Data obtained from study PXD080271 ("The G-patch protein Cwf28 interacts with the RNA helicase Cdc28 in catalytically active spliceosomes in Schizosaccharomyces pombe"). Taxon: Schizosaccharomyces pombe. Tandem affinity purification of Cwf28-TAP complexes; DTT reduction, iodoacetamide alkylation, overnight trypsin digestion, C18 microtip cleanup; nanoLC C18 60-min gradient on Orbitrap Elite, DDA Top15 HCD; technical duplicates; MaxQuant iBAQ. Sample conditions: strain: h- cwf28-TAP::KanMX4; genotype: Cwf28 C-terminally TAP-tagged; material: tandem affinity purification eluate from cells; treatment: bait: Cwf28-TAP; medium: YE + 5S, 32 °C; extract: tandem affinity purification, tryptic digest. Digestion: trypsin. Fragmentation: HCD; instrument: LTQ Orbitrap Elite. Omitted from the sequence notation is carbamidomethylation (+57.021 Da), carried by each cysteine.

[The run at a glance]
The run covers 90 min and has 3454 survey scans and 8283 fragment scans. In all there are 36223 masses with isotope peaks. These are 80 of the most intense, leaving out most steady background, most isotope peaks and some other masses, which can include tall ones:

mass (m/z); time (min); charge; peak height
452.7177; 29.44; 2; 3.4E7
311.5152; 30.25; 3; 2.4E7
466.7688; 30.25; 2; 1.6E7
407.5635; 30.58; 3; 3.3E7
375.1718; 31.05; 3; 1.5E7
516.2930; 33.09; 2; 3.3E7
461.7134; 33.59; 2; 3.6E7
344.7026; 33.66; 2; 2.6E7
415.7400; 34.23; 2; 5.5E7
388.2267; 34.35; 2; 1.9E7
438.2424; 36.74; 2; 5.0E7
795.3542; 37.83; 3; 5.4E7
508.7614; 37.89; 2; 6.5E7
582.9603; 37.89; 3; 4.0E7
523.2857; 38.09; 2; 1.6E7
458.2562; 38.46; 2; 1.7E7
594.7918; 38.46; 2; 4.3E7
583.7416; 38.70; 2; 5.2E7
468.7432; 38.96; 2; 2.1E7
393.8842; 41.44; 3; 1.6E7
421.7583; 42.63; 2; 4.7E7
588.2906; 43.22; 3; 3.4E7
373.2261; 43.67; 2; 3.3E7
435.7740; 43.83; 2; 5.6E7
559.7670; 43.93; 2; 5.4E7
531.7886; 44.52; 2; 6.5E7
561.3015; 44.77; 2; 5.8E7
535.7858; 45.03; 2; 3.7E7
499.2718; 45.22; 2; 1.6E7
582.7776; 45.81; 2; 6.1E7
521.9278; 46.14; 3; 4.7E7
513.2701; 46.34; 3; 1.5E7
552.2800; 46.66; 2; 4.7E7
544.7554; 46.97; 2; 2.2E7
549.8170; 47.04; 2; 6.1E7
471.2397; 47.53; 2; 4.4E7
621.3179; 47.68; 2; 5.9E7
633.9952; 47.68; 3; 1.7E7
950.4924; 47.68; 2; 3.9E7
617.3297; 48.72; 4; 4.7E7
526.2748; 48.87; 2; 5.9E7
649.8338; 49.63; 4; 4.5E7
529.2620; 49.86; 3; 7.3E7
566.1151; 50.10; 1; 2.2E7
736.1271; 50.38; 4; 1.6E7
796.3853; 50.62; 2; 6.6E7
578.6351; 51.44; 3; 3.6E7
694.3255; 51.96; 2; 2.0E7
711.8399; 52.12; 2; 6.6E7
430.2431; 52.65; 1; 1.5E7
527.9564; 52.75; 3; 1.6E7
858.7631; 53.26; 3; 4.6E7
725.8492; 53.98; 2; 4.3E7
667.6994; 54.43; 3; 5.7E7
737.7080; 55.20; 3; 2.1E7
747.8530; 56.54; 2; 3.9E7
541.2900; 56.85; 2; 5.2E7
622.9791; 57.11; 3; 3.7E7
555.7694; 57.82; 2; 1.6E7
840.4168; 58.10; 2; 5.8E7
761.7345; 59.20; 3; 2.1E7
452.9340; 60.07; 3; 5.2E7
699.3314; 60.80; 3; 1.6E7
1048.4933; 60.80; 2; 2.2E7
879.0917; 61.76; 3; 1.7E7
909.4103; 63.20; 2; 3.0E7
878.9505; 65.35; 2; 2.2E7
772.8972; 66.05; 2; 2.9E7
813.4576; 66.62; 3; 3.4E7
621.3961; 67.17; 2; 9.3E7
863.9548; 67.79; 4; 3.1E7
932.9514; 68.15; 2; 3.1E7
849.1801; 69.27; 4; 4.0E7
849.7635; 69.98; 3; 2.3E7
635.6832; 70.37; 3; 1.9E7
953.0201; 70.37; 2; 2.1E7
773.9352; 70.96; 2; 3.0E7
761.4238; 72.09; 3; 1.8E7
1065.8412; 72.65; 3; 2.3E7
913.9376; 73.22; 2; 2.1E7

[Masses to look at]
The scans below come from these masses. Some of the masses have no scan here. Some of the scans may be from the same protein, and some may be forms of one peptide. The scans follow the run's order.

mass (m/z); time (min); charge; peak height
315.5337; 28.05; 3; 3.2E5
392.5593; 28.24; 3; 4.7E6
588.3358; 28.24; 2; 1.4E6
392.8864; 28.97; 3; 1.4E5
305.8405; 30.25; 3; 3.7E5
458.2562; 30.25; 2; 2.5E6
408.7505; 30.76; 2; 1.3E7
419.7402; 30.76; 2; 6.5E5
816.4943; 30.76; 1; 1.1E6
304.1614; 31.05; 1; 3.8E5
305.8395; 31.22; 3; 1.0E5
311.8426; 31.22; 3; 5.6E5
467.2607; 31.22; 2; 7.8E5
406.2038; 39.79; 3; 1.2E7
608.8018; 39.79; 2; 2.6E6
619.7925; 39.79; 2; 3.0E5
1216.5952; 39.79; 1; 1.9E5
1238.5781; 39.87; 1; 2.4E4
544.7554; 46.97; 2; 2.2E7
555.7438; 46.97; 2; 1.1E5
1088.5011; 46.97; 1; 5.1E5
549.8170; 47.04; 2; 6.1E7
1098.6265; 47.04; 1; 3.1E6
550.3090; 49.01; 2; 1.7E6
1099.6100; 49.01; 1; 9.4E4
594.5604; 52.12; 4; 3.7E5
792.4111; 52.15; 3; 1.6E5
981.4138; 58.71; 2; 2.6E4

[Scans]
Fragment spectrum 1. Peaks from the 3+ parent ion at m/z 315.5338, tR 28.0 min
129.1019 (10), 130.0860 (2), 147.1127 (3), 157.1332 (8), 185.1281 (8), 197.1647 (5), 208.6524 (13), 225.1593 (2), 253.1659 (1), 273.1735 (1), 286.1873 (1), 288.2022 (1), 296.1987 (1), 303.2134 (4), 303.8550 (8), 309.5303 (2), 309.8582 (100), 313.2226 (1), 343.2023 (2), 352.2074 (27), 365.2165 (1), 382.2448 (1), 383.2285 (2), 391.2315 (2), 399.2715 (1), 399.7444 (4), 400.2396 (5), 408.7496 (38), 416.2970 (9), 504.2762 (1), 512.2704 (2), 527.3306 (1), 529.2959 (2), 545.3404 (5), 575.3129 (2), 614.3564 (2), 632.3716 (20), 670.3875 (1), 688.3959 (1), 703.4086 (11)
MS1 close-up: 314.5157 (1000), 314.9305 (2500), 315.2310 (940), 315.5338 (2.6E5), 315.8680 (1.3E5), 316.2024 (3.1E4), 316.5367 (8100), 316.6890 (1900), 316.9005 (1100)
Peak annotations: [(147.1127, "y1+ +K"), (303.2134, "y2+ +R"), (416.2970, "y3+ +L"), (208.6524, "y3++"), (545.3404, "y4+ +E"), (273.1735, "y4++"), (632.3716, "y5+ +S"), (703.4086, "y6+ +A"), (352.2074, "y6++"), (408.7496, "y7++ +L"), (313.2226, "b3+ +KLA"), (529.2959, "b5+ +SE"), (399.7444, "b7++ +LR"), (129.1019, "y1-H2O+"), (130.0860, "y1-NH3+"), (286.1873, "y2-NH3+"), (399.2715, "y3-NH3+"), (527.3306, "y4-H2O+"), (614.3564, "y5-H2O+"), (343.2023, "y6-H2O++"), (400.2396, "y7-NH3++"), (225.1593, "b2-NH3+"), (296.1987, "b3-NH3+"), (382.2448, "b4-H2O+"), (383.2285, "b4-NH3+"), (512.2704, "b5-NH3+"), (391.2315, "b7-NH3++"), (309.5303, "p-H2O+++"), (309.8582, "p-NH3+++"), (157.1332, "int(LA-CO)"), (185.1281, "int(LA)")]
Peptide call: KLASELRK
Certainty: high
Lower-ranked matches: none in contention

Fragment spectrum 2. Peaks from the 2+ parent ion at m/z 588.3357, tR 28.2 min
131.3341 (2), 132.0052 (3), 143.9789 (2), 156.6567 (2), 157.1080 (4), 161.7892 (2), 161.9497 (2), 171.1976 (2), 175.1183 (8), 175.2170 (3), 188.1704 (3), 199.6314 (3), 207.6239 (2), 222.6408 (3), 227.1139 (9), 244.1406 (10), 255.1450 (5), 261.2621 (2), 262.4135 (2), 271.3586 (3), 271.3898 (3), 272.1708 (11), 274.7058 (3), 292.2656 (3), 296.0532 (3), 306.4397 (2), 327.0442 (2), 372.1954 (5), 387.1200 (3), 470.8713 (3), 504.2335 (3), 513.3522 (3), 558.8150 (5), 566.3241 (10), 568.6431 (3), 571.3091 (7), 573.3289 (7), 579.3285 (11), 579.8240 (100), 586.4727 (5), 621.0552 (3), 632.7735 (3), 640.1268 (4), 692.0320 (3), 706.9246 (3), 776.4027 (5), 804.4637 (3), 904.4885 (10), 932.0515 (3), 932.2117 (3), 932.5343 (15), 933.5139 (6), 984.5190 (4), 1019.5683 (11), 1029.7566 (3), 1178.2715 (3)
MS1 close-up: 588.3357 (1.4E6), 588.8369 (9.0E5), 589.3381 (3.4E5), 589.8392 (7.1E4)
Peak annotations: [(175.1183, "y1+ +R"), (272.1708, "y2+ +P"), (513.3522, "y4+ +LK"), (804.4637, "y6+ +QY"), (932.5343, "y7+ +Q"), (244.1406, "b2+ +SR"), (372.1954, "b3+ +Q"), (776.4027, "b6+ +QYL"), (904.4885, "b7+ +K"), (157.1080, "y1-H2O+"), (255.1450, "y2-NH3+"), (227.1139, "b2-NH3+"), (984.5190, "b8-NH3+"), (579.3285, "p-H2O++"), (579.8240, "p-NH3++")]
Peptide call: SRQQYLKPR
Certainty: high
Lower-ranked matches: none in contention

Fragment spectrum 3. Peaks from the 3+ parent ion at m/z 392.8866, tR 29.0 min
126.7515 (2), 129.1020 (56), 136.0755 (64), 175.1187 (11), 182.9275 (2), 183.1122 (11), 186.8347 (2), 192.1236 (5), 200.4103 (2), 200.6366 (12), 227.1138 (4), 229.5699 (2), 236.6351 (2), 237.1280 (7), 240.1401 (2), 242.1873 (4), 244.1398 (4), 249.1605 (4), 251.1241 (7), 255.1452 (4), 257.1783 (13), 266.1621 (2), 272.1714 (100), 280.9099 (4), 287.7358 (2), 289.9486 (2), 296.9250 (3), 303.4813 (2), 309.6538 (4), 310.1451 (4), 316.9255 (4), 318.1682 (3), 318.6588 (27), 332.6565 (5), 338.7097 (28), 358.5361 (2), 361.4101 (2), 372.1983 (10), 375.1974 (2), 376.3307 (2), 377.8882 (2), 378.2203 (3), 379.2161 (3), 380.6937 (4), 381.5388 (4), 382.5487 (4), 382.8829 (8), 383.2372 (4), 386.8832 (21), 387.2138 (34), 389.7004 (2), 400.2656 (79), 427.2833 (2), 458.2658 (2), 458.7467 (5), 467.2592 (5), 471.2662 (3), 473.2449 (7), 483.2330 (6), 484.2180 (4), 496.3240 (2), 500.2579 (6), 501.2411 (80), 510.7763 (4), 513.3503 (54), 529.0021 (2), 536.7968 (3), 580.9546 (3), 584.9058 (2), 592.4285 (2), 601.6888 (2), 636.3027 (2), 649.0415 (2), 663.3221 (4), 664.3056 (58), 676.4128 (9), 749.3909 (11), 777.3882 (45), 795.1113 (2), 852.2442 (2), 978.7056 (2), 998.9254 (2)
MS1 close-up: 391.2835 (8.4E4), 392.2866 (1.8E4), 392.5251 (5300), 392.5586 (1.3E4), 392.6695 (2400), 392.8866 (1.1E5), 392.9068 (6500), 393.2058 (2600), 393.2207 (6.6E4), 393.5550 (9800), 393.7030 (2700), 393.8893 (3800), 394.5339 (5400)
Compared with scan 2, the neutral mass is about 0.98 Da heavier. Recurring here: scan 2's b2+, b3+, y1+, y2+ and y4+. Shifted by that mass: that scan's b6+ to 777.3882.
Peak annotations: [(175.1187, "y1+ +R"), (272.1714, "y2+ +P"), (400.2656, "y3+ +K"), (200.6366, "y3++"), (513.3503, "y4+ +L"), (257.1783, "y4++"), (676.4128, "y5+ +Y"), (338.7097, "y5++"), (467.2592, "y7++ +QQ[Deamidated]"), (244.1398, "b2+ +SR"), (372.1983, "b3+ +Q"), (501.2411, "b4+ +Q[Deamidated]"), (251.1241, "b4++"), (664.3056, "b5+ +Y"), (332.6565, "b5++"), (777.3882, "b6+ +L"), (255.1452, "y2-NH3+"), (383.2372, "y3-NH3+"), (192.1236, "y3-NH3++"), (496.3240, "y4-NH3+"), (458.7467, "y7-NH3++"), (536.7968, "y8-NH3++"), (227.1138, "b2-NH3+"), (483.2330, "b4-H2O+"), (484.2180, "b4-NH3+"), (473.2449, "a4+"), (749.3909, "a6+"), (386.8832, "p-H2O+++"), (387.2138, "p-NH3+++"), (242.1873, "int(LK)"), (136.0755, "imm(Y)")]
Peptide call: SRQQ[Deamidated]YLKPR
Certainty: fairly high
Lower-ranked matches: none in contention

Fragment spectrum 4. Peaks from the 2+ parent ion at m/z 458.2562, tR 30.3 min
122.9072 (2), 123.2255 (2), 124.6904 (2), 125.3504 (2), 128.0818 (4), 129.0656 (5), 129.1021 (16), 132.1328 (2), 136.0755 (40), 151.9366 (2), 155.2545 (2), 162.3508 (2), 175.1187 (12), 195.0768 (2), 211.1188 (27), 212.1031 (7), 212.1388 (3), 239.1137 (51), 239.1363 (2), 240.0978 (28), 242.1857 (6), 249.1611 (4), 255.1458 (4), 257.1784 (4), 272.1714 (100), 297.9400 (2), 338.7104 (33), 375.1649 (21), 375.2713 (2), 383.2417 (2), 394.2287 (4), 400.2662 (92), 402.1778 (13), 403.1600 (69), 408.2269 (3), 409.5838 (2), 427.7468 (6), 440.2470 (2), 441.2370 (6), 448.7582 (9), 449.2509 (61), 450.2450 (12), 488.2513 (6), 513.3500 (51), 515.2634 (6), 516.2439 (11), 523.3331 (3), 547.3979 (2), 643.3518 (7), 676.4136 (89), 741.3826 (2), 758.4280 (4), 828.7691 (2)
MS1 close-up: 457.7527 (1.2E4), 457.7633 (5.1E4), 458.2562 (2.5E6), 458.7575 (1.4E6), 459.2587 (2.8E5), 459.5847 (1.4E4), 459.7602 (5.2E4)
Compared with scan 2, the neutral mass is about 260.16 Da lighter. The peaks in common include scan 2's y1+, y2+ and y4+. Shifted by that mass: scan 2's b6+ to 516.2439 (b4+ here).
Peak annotations: [(175.1187, "y1+ +R"), (272.1714, "y2+ +P"), (400.2662, "y3+ +K"), (513.3500, "y4+ +L"), (257.1784, "y4++"), (676.4136, "y5+ +Y"), (338.7104, "y5++"), (240.0978, "b2+ +[Gln->pyro-Glu]-QQ"), (403.1600, "b3+ +Y"), (516.2439, "b4+ +L"), (255.1458, "y2-NH3+"), (383.2417, "y3-NH3+"), (394.2287, "y6-NH3++"), (212.1031, "a2+"), (375.1649, "a3+"), (488.2513, "a4+"), (449.2509, "p-H2O++"), (242.1857, "int(LK)"), (136.0755, "imm(Y)")]
Peptide call: [Gln->pyro-Glu]-QQYLKPR
Certainty: high
Lower-ranked matches: none in contention

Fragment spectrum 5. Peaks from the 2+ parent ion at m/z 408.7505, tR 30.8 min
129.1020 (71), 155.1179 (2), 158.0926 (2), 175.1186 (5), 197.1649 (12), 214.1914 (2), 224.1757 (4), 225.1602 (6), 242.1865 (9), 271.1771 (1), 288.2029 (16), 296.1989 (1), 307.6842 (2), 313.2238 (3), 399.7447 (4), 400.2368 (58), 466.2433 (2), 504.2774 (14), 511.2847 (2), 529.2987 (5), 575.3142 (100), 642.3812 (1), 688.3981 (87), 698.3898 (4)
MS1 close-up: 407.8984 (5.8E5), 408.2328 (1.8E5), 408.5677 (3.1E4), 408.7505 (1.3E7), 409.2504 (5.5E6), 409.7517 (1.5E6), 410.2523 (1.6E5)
Relative to scan 1, this peptide measures about 128.09 Da lighter. The peaks in common include scan 1's b3+ and b5+. Moved by the same mass: that scan's y2+ to 175.1186 (y1+ here), y3+ to 288.2029 (y2+ here), y5+ to 504.2774 (y4+ here), y6+ to 575.3142 (y5+ here).
Peak annotations: [(175.1186, "y1+ +R"), (288.2029, "y2+ +L"), (504.2774, "y4+ +SE"), (575.3142, "y5+ +A"), (688.3981, "y6+ +L"), (242.1865, "b2+ +KL"), (313.2238, "b3+ +A"), (529.2987, "b5+ +SE"), (642.3812, "b6+ +L"), (158.0926, "y1-NH3+"), (271.1771, "y2-NH3+"), (224.1757, "b2-H2O+"), (225.1602, "b2-NH3+"), (296.1989, "b3-NH3+"), (511.2847, "b5-H2O+"), (214.1914, "a2+"), (399.7447, "p-H2O++"), (400.2368, "p-NH3++")]
Peptide call: KLASELR
Certainty: high
Lower-ranked matches: none in contention

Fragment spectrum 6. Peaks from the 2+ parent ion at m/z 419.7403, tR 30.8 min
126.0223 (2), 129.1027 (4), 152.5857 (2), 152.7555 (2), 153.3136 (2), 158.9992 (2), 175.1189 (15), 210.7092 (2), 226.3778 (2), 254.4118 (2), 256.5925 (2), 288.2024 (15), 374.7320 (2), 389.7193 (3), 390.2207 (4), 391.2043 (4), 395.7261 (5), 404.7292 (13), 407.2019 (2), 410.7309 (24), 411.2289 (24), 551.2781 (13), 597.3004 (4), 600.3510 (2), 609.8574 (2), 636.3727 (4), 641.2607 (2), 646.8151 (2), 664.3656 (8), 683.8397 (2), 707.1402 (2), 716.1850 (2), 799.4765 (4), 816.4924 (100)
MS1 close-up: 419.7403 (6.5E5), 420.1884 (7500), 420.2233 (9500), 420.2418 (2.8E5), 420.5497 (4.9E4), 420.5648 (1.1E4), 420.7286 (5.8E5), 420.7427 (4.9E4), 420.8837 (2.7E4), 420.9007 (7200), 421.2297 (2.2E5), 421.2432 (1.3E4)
Compared with scan 5, this peptide measures about 21.98 Da heavier. Shared peaks include that scan's y1+ and y2+. Shifted by that mass: that scan's b5+ to 551.2781, b6+ to 664.3656, y5+ to 597.3004.
Peak annotations: [(175.1189, "y1+ +R"), (288.2024, "y2+ +L"), (597.3004, "y5+ +ASE[Cation:Na]"), (551.2781, "b5+"), (664.3656, "b6+ +L"), (636.3727, "a6+"), (410.7309, "p-H2O++"), (411.2289, "p-NH3++")]
Peptide call: KLASELR with a sodium ion in place of a proton (+21.982 Da); the site is not settled
Certainty: fairly high
Lower-ranked matches: none in contention

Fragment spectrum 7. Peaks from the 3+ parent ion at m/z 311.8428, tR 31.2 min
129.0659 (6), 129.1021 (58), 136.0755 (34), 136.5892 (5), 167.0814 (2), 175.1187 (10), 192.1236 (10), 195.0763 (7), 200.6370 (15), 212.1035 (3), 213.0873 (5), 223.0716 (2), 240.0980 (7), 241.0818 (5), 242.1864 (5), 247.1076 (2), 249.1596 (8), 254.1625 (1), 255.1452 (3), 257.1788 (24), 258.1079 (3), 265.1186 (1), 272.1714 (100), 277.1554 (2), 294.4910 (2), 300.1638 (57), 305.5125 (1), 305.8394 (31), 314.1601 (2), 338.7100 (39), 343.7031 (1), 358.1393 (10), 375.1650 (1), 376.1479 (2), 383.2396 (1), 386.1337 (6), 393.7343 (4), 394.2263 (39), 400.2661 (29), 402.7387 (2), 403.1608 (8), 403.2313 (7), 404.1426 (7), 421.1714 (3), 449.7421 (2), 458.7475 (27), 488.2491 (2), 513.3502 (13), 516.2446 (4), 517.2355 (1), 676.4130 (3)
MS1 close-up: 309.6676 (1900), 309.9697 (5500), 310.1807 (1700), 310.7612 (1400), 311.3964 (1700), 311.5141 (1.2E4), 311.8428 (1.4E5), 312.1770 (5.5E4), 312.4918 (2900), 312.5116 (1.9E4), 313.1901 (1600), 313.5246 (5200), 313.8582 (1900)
Against scan 3, this peptide measures about 243.13 Da lighter. Shared peaks include that scan's y1+, y2+, y3+, y3++, y4+, y4++, y5+ and y5++. Moved by the same mass: scan 3's b4+ to 258.1079 (b2+ here), b5+ to 421.1714 (b3+ here).
Peak annotations: [(175.1187, "y1+ +R"), (272.1714, "y2+ +P"), (136.5892, "y2++"), (400.2661, "y3+ +K"), (200.6370, "y3++"), (513.3502, "y4+ +L"), (257.1788, "y4++"), (676.4130, "y5+ +Y"), (338.7100, "y5++"), (403.2313, "y6++ +Q[Deamidated]"), (258.1079, "b2+ +QQ[Deamidated]"), (421.1714, "b3+ +Y"), (254.1625, "y2-H2O+"), (255.1452, "y2-NH3+"), (383.2396, "y3-NH3+"), (192.1236, "y3-NH3++"), (240.0980, "b2-H2O+"), (241.0818, "b2-NH3+"), (403.1608, "b3-H2O+"), (404.1426, "b3-NH3+"), (516.2446, "b4-H2O+"), (305.8394, "p-H2O+++"), (242.1864, "int(LK)"), (249.1596, "int(YL-CO)"), (277.1554, "int(YL)"), (136.0755, "imm(Y)")]
Peptide call: QQ[Deamidated]YLKPR
Certainty: fairly high
Lower-ranked matches: Q[Deamidated]QYLKPR (very low)

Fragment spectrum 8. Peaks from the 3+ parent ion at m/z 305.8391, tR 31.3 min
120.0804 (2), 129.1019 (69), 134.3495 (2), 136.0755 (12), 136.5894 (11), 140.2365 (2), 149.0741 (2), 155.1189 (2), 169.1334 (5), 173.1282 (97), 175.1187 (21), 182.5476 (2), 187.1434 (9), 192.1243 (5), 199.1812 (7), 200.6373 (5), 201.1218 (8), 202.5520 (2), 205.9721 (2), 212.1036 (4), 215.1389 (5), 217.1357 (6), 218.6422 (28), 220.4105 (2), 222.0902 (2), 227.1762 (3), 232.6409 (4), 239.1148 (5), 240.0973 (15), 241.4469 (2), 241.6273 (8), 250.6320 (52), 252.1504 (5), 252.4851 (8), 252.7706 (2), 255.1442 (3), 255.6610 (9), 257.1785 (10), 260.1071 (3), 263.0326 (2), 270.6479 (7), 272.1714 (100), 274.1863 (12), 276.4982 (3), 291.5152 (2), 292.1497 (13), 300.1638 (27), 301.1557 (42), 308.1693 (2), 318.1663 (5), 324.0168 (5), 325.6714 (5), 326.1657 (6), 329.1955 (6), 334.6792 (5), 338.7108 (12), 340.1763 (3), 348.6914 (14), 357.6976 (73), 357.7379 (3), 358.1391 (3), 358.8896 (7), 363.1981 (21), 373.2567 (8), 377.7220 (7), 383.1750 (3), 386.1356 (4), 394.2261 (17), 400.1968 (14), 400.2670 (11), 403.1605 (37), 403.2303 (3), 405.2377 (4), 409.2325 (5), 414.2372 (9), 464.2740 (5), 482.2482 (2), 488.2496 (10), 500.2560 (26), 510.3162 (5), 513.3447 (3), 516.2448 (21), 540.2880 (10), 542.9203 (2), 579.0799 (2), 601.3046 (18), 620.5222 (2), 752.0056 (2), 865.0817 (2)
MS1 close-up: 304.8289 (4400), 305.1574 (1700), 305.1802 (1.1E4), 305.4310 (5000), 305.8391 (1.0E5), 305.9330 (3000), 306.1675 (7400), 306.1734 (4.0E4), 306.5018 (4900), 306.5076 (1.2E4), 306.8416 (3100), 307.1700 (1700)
The same neutral mass as scan 4, at another charge. The peaks in common include scan 4's b3+, b4+, y1+, y2+, y3+, y4+, y4++ and y5++.
Peak annotations: [(175.1187, "y1+ +R"), (272.1714, "y2+ +P"), (136.5894, "y2++"), (400.2670, "y3+ +K"), (200.6373, "y3++"), (513.3447, "y4+ +L"), (257.1785, "y4++"), (338.7108, "y5++ +Y"), (240.0973, "b2+ +[Gln->pyro-Glu]-QQ"), (403.1605, "b3+ +Y"), (516.2448, "b4+ +L"), (255.1442, "y2-NH3+"), (192.1243, "y3-NH3++"), (394.2261, "y6-NH3++"), (222.0902, "b2-H2O+"), (386.1356, "b3-NH3+"), (212.1036, "a2+"), (488.2496, "a4+"), (300.1638, "p-NH3+++"), (136.0755, "imm(Y)")]
Peptide call: [Gln->pyro-Glu]-QQYLKPR
Certainty: high
Lower-ranked matches: none in contention

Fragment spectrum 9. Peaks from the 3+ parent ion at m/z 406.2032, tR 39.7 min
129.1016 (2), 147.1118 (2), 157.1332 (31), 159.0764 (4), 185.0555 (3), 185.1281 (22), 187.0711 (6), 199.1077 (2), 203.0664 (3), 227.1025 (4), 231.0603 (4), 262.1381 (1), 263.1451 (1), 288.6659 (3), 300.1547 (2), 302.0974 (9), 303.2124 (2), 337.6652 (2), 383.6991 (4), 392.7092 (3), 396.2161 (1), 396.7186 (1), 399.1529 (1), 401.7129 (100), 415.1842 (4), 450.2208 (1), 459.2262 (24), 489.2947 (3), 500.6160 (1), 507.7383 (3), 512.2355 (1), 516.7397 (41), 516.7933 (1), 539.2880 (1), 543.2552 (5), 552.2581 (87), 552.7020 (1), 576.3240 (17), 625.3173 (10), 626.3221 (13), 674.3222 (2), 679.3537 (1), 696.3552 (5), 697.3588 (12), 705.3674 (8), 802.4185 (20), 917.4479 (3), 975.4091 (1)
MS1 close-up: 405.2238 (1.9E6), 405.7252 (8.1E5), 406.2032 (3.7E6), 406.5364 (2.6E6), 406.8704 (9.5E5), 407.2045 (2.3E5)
Peak annotations: [(147.1118, "y1+ +K"), (303.2124, "y2+ +R"), (489.2947, "y3+ +W"), (576.3240, "y4+ +S"), (288.6659, "y4++"), (705.3674, "y5+ +E"), (802.4185, "y6+ +P"), (401.7129, "y6++"), (917.4479, "y7+ +D"), (459.2262, "y7++"), (516.7397, "y8++ +D"), (552.2581, "y9++ +A"), (185.1281, "b2+ +LA"), (300.1547, "b3+ +D"), (415.1842, "b4+ +D"), (512.2355, "b5+ +P"), (129.1016, "y1-H2O+"), (392.7092, "y6-H2O++"), (450.2208, "y7-H2O++"), (507.7383, "y8-H2O++"), (543.2552, "y9-H2O++"), (157.1332, "a2+"), (159.0764, "int(AD-CO)"), (187.0711, "int(AD)"), (199.1077, "int(PE-CO)"), (203.0664, "int(DD-CO)"), (227.1025, "int(PE)"), (231.0603, "int(DD)"), (302.0974, "int(ADD)"), (399.1529, "int(ADDP)")]
Peptide call: LADDPESWRK
Certainty: high
Lower-ranked matches: none in contention

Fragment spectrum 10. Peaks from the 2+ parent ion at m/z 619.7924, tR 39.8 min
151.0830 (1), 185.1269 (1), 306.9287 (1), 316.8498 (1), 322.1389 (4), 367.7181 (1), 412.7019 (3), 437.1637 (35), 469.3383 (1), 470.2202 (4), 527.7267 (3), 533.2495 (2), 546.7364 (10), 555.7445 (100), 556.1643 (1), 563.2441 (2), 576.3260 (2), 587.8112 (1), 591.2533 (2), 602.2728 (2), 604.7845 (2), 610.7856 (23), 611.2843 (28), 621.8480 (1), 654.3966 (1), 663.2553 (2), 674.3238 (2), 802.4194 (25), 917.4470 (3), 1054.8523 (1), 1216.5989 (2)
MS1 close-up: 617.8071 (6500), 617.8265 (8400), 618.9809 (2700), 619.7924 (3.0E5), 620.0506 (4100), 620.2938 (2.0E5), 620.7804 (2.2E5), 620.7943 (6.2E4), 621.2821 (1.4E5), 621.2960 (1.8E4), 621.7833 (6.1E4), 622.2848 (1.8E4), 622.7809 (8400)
Compared with scan 9, the neutral mass is about 21.98 Da heavier. Shared peaks include scan 9's b2+, y4+, y6+ and y7+. Shifted by that mass, divided by the ion's charge: that scan's b3+ to 322.1389, b4+ to 437.1637, y8++ to 527.7267, y9++ to 563.2441.
Peak annotations: [(576.3260, "y4+"), (802.4194, "y6+ +PE"), (917.4470, "y7+ +D"), (527.7267, "y8++ +D[Cation:Na]"), (563.2441, "y9++ +A"), (185.1269, "b2+ +LA"), (322.1389, "b3+ +D[Cation:Na]"), (437.1637, "b4+ +D"), (663.2553, "b6+ +PE"), (546.7364, "b9++ +SWR"), (610.7856, "p-H2O++"), (611.2843, "p-NH3++")]
Peptide call: LADDPESWRK with a sodium ion in place of a proton (+21.982 Da); the site is not settled
Certainty: fairly high
Lower-ranked matches: none in contention

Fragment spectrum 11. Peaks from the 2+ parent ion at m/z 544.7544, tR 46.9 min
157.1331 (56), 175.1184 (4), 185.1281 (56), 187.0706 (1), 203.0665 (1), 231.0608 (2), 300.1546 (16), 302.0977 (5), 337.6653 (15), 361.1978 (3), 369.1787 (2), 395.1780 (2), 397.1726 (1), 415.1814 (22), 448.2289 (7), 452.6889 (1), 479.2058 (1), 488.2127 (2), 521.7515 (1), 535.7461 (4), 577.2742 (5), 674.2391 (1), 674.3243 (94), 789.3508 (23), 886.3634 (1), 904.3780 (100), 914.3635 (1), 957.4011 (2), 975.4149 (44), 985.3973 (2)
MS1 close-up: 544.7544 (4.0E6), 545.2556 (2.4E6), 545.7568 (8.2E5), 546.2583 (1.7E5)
Compared with scan 9, this peptide measures about 128.09 Da lighter. Recurring here: that scan's b2+, b3+ and b4+. Shifted by that mass: scan 9's y2+ to 175.1184 (y1+ here), y3+ to 361.1978 (y2+ here), y4+ to 448.2289 (y3+ here), y5+ to 577.2742 (y4+ here), y6+ to 674.3243 (y5+ here).
Peak annotations: [(175.1184, "y1+ +R"), (361.1978, "y2+ +W"), (448.2289, "y3+ +S"), (577.2742, "y4+ +E"), (674.3243, "y5+ +P"), (337.6653, "y5++"), (789.3508, "y6+ +D"), (395.1780, "y6++"), (904.3780, "y7+ +D"), (452.6889, "y7++"), (975.4149, "y8+ +A"), (488.2127, "y8++"), (185.1281, "b2+ +LA"), (300.1546, "b3+ +D"), (415.1814, "b4+ +D"), (886.3634, "y7-H2O+"), (957.4011, "y8-H2O+"), (479.2058, "y8-H2O++"), (397.1726, "b4-H2O+"), (157.1331, "a2+"), (535.7461, "p-H2O++"), (187.0706, "int(AD)"), (203.0665, "int(DD-CO)"), (231.0608, "int(DD)"), (302.0977, "int(ADD)")]
Peptide call: LADDPESWR
Certainty: high
Lower-ranked matches: none in contention

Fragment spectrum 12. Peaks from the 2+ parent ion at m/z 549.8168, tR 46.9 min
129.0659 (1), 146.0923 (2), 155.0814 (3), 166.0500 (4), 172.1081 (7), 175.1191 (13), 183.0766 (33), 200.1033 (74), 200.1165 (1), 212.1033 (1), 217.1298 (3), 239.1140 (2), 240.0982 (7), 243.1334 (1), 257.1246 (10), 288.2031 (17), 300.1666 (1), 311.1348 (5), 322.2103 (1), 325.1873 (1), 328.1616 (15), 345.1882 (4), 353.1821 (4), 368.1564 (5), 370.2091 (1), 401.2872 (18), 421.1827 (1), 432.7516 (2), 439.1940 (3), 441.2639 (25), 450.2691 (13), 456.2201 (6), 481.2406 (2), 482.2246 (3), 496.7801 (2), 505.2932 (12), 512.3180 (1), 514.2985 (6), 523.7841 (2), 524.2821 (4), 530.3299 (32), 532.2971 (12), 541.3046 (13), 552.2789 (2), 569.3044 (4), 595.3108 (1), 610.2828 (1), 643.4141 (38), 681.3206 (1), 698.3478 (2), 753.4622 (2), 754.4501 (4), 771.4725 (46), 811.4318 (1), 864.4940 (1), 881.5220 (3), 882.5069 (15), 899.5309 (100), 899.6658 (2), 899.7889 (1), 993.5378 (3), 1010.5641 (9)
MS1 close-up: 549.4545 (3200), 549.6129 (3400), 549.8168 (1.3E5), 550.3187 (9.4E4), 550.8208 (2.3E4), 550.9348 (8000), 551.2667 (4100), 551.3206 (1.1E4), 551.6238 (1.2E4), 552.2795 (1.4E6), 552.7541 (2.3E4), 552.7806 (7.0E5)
Peak annotations: [(175.1191, "y1+ +R"), (288.2031, "y2+ +L"), (401.2872, "y3+ +I"), (530.3299, "y4+ +E"), (643.4141, "y5+ +L"), (322.2103, "y5++"), (771.4725, "y6+ +Q"), (899.5309, "y7+ +Q"), (450.2691, "y7++"), (514.2985, "y8++ +Q"), (200.1033, "b2+ +AQ"), (328.1616, "b3+ +Q"), (456.2201, "b4+ +Q"), (569.3044, "b5+ +L"), (698.3478, "b6+ +E"), (811.4318, "b7+ +I"), (512.3180, "y4-H2O+"), (753.4622, "y6-H2O+"), (754.4501, "y6-NH3+"), (881.5220, "y7-H2O+"), (882.5069, "y7-NH3+"), (441.2639, "y7-H2O++"), (1010.5641, "y8-NH3+"), (505.2932, "y8-H2O++"), (183.0766, "b2-NH3+"), (311.1348, "b3-NH3+"), (439.1940, "b4-NH3+"), (552.2789, "b5-NH3+"), (681.3206, "b6-NH3+"), (172.1081, "a2+"), (300.1666, "a3+"), (541.3046, "p-NH3++"), (243.1334, "int(LE)"), (257.1246, "int(QQ)"), (370.2091, "int(QQL)")]
Peptide call: AQQQLEILR
Certainty: high
Lower-ranked matches: none in contention

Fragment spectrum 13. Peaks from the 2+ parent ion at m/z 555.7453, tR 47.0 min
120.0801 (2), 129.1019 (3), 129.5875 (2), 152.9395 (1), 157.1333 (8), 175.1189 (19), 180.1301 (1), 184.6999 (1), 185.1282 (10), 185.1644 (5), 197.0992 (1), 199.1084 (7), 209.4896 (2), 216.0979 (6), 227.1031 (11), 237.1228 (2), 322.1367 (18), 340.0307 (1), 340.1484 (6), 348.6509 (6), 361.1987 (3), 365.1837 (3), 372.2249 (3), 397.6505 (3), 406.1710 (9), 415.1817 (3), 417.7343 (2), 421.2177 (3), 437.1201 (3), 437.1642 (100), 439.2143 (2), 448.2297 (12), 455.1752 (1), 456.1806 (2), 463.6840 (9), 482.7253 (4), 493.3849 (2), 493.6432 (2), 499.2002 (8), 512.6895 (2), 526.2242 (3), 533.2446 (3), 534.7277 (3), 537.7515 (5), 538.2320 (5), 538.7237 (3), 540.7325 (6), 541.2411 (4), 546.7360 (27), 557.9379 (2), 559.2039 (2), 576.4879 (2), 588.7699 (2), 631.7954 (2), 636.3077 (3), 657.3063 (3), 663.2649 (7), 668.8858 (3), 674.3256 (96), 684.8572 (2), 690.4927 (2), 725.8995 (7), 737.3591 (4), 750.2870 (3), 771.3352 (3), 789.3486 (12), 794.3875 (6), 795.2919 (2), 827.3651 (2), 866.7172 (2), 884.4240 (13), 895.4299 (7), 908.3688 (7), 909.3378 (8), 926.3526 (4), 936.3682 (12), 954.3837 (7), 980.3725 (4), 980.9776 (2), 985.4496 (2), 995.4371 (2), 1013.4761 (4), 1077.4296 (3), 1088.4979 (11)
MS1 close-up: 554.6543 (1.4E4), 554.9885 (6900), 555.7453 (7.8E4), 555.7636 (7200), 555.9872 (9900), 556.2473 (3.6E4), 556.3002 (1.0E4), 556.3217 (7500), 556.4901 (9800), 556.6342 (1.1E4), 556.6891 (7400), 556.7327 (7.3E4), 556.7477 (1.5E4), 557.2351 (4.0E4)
Compared with scan 11, the neutral mass is about 21.98 Da heavier. Recurring here: scan 11's b2+, y1+, y2+, y3+, y5+ and y6+. Moved by the same mass, divided by the ion's charge: scan 11's b3+ to 322.1367, b4+ to 437.1642, y7+ to 926.3526, y7++ to 463.6840, y8++ to 499.2002.
Peak annotations: [(175.1189, "y1+ +R"), (361.1987, "y2+ +W"), (448.2297, "y3+ +S"), (674.3256, "y5+ +PE"), (789.3486, "y6+ +D"), (926.3526, "y7+ +D[Cation:Na]"), (463.6840, "y7++"), (499.2002, "y8++ +A"), (185.1282, "b2+ +LA"), (322.1367, "b3+ +D[Cation:Na]"), (437.1642, "b4+ +D"), (663.2649, "b6+ +PE"), (750.2870, "b7+ +S"), (936.3682, "b8+ +W"), (771.3352, "y6-H2O+"), (909.3378, "y7-NH3+"), (455.1752, "y7-NH3++"), (980.3725, "y8-NH3+"), (157.1333, "a2+"), (908.3688, "a8+"), (546.7360, "p-H2O++"), (199.1084, "int(PE-CO)"), (227.1031, "int(PE)")]
Peptide call: LADDPESWR + a sodium ion in place of a proton (+21.982 Da) (site open)
Certainty: fairly high
Lower-ranked matches: none in contention

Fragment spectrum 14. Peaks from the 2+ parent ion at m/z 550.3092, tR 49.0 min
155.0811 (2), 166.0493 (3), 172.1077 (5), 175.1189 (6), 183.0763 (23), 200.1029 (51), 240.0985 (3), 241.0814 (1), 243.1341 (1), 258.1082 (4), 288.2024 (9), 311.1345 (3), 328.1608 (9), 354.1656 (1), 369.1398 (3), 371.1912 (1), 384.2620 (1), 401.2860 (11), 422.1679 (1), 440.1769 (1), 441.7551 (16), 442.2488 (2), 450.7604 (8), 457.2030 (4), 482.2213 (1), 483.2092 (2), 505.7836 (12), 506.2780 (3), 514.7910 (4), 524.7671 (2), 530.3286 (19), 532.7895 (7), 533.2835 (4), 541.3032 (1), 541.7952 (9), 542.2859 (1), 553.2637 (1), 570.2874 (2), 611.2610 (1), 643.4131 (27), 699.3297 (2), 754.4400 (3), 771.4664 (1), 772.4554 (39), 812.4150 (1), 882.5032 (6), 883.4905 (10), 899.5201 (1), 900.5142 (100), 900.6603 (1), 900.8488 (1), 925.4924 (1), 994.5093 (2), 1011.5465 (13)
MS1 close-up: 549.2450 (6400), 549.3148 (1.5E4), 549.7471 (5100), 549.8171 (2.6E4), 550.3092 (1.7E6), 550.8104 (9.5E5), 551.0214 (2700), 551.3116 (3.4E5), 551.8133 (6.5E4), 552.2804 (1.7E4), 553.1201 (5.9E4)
Relative to scan 12, this peptide measures about 0.98 Da heavier. Shared peaks include that scan's b2+, b3+, y1+, y2+, y3+, y4+ and y5+. Shifted by that mass: that scan's b4+ to 457.2030, b5+ to 570.2874, b6+ to 699.3297, b7+ to 812.4150, y6+ to 772.4554.
Peak annotations: [(175.1189, "y1+ +R"), (288.2024, "y2+ +L"), (401.2860, "y3+ +I"), (530.3286, "y4+ +E"), (643.4131, "y5+ +L"), (772.4554, "y6+ +Q[Deamidated]"), (900.5142, "y7+ +Q"), (450.7604, "y7++"), (514.7910, "y8++ +Q"), (200.1029, "b2+ +AQ"), (328.1608, "b3+ +Q"), (457.2030, "b4+ +Q[Deamidated]"), (570.2874, "b5+ +L"), (699.3297, "b6+ +E"), (812.4150, "b7+ +I"), (925.4924, "b8+ +L"), (384.2620, "y3-NH3+"), (754.4400, "y6-H2O+"), (882.5032, "y7-H2O+"), (883.4905, "y7-NH3+"), (441.7551, "y7-H2O++"), (442.2488, "y7-NH3++"), (1011.5465, "y8-NH3+"), (505.7836, "y8-H2O++"), (506.2780, "y8-NH3++"), (183.0763, "b2-NH3+"), (311.1345, "b3-NH3+"), (440.1769, "b4-NH3+"), (553.2637, "b5-NH3+"), (172.1077, "a2+"), (541.3032, "p-H2O++"), (541.7952, "p-NH3++"), (243.1341, "int(Q[Deamidated]L)"), (258.1082, "int(QQ[Deamidated])"), (371.1912, "int(QQ[Deamidated]L)")]
Peptide call: AQQQ[Deamidated]LEILR
Certainty: high
Lower-ranked matches: none in contention

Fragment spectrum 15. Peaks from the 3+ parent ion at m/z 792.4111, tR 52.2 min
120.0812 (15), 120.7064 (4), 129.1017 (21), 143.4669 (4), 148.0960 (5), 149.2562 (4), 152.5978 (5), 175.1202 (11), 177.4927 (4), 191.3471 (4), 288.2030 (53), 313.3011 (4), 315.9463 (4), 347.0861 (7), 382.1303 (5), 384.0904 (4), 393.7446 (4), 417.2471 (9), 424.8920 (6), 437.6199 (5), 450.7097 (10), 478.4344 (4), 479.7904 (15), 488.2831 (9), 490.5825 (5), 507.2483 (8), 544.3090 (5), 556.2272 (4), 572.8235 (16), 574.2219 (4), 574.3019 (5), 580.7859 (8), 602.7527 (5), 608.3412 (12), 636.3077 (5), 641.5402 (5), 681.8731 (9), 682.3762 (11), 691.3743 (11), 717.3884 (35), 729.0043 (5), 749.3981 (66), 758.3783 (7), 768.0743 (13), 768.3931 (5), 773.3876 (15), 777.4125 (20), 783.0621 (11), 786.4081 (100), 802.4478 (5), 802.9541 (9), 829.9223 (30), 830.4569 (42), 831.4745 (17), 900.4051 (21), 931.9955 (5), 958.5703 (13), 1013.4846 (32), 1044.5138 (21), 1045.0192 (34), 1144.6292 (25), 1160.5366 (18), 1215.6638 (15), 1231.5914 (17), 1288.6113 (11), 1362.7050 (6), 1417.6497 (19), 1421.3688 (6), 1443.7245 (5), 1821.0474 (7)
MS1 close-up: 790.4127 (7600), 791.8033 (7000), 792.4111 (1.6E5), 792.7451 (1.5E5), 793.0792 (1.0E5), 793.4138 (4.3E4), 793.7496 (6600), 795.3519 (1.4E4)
Peak annotations: [(175.1202, "y1+ +R"), (288.2030, "y2+ +I"), (417.2471, "y3+ +E"), (488.2831, "y4+ +A"), (717.3884, "y6+ +TQ"), (830.4569, "y7+ +L"), (958.5703, "y8+ +K"), (479.7904, "y8++"), (544.3090, "y9++ +E"), (1144.6292, "y10+ +G"), (572.8235, "y10++"), (1215.6638, "y11+ +A"), (608.3412, "y11++"), (681.8731, "y12++ +F"), (802.4478, "y14++ +QL"), (749.3981, "y19+++"), (900.4051, "b7+"), (450.7097, "b7++"), (1013.4846, "b8+ +L"), (507.2483, "b8++"), (1160.5366, "b9+ +F"), (580.7859, "b9++"), (1231.5914, "b10+ +A"), (1288.6113, "b11+ +G"), (1417.6497, "b12+ +E"), (773.3876, "b13++ +K"), (829.9223, "b14++ +L"), (1044.5138, "b18++"), (636.3077, "b11-NH3++"), (786.4081, "p-H2O+++"), (120.0812, "imm(F)"), (682.3762, "y12++ M+1"), (802.9541, "y14++ M+1"), (1045.0192, "b18++ M+1")]
Peptide call: EIRDEEQLFAGEKLTQAEIR
Certainty: high
Lower-ranked matches: none in contention

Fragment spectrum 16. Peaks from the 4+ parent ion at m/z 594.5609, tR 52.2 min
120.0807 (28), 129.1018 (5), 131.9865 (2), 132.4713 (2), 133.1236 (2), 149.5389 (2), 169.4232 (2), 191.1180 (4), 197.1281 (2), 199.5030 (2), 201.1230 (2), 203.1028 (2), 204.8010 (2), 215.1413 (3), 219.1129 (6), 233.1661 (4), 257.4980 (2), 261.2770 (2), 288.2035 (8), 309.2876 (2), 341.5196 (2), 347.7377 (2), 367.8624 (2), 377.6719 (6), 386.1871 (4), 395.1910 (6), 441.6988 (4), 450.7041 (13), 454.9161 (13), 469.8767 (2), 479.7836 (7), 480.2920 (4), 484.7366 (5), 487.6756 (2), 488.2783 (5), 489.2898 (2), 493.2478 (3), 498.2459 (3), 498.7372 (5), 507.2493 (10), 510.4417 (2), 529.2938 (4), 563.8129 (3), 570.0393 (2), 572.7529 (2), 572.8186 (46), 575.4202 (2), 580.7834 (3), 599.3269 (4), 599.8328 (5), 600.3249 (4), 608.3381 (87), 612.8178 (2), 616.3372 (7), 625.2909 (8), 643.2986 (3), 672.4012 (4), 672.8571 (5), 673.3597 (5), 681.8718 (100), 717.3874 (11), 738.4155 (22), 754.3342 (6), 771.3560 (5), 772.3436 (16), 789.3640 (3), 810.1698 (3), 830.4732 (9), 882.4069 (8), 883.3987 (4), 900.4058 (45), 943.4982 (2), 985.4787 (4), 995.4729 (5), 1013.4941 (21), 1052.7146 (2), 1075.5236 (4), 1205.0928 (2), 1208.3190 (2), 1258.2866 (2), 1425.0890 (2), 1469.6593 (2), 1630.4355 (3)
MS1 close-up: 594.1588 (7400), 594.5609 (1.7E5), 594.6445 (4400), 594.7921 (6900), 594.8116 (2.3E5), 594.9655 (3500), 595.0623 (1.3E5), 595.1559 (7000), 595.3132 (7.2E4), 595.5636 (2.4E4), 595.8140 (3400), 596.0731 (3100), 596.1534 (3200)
The same neutral mass as scan 15, at another charge and at about the same time. Shared peaks include that scan's y2+, y4+, y6+, y7+, y8++, y10++, y11++ and y12++.
Peak annotations: [(288.2035, "y2+ +IR"), (488.2783, "y4+ +AE"), (616.3372, "y5+ +Q"), (717.3874, "y6+ +T"), (830.4732, "y7+ +L"), (479.7836, "y8++ +K"), (572.8186, "y10++ +GE"), (608.3381, "y11++ +A"), (681.8718, "y12++ +F"), (454.9161, "y12+++"), (738.4155, "y13++ +L"), (643.2986, "b5+"), (772.3436, "b6+ +E"), (900.4058, "b7+ +Q"), (450.7041, "b7++"), (1013.4941, "b8+ +L"), (507.2493, "b8++"), (580.7834, "b9++ +F"), (563.8129, "y10-H2O++"), (599.3269, "y11-H2O++"), (599.8328, "y11-NH3++"), (672.8571, "y12-H2O++"), (673.3597, "y12-NH3++"), (191.1180, "b3-H2O++"), (625.2909, "b5-H2O+"), (754.3342, "b6-H2O+"), (377.6719, "b6-H2O++"), (882.4069, "b7-H2O+"), (441.6988, "b7-H2O++"), (995.4729, "b8-H2O+"), (498.2459, "b8-H2O++"), (498.7372, "b8-NH3++"), (215.1413, "a2+"), (219.1129, "int(FA)"), (120.0807, "imm(F)")]
Peptide call: EIRDEEQLFAGEKLTQAEIR
Certainty: high
Lower-ranked matches: none in contention

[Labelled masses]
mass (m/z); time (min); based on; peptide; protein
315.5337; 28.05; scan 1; KLASELRK; cdc28
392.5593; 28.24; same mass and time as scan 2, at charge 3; SRQQYLKPR; cdc28
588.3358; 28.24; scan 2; SRQQYLKPR; cdc28
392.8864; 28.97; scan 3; SRQQ[Deamidated]YLKPR; cdc28
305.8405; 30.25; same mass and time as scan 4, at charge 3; [Gln->pyro-Glu]-QQYLKPR; cdc28
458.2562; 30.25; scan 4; [Gln->pyro-Glu]-QQYLKPR; cdc28
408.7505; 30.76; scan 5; KLASELR; cdc28
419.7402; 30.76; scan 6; KLASELR + a sodium ion in place of a proton (+21.982 Da) (site open); cdc28
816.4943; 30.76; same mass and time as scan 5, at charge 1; KLASELR; cdc28
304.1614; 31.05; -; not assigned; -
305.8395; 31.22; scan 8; [Gln->pyro-Glu]-QQYLKPR; cdc28
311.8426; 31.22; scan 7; QQ[Deamidated]YLKPR (site uncertain); cdc28
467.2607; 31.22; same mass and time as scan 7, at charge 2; QQ[Deamidated]YLKPR (site uncertain); cdc28
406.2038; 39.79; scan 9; LADDPESWRK; cdc28
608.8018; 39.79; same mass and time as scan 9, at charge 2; LADDPESWRK; cdc28
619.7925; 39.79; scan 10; LADDPESWRK with a sodium ion in place of a proton (+21.982 Da); the site is not settled; cdc28
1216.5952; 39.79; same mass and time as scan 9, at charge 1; LADDPESWRK; cdc28
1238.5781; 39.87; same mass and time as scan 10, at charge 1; LADDPESWRK with a sodium ion in place of a proton (+21.982 Da); the site is not settled; cdc28
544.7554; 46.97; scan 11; LADDPESWR; cdc28
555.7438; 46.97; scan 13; LADDPESWR and a sodium ion in place of a proton (+21.982 Da), position not fixed by the fragments; cdc28
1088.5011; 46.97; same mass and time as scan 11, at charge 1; LADDPESWR; cdc28
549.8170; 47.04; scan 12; AQQQLEILR; cdc28
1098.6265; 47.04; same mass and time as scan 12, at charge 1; AQQQLEILR; cdc28
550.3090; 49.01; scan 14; AQQQ[Deamidated]LEILR; cdc28
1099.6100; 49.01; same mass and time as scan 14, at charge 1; AQQQ[Deamidated]LEILR; cdc28
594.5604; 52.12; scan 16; EIRDEEQLFAGEKLTQAEIR; cdc28
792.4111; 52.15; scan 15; EIRDEEQLFAGEKLTQAEIR; cdc28
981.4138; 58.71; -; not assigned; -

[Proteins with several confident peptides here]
- Scans 1, 2, 3, 4, 5, 6, 7, 8, 9, 10, 11, 12, 13, 14, 15 and 16: 8 peptides of Pre-mRNA-splicing factor ATP-dependent RNA helicase-like protein cdc28 (cdc28, Q10752). These scans cover residues 221-237, 239-256 and 258-277 of its 1055 residues.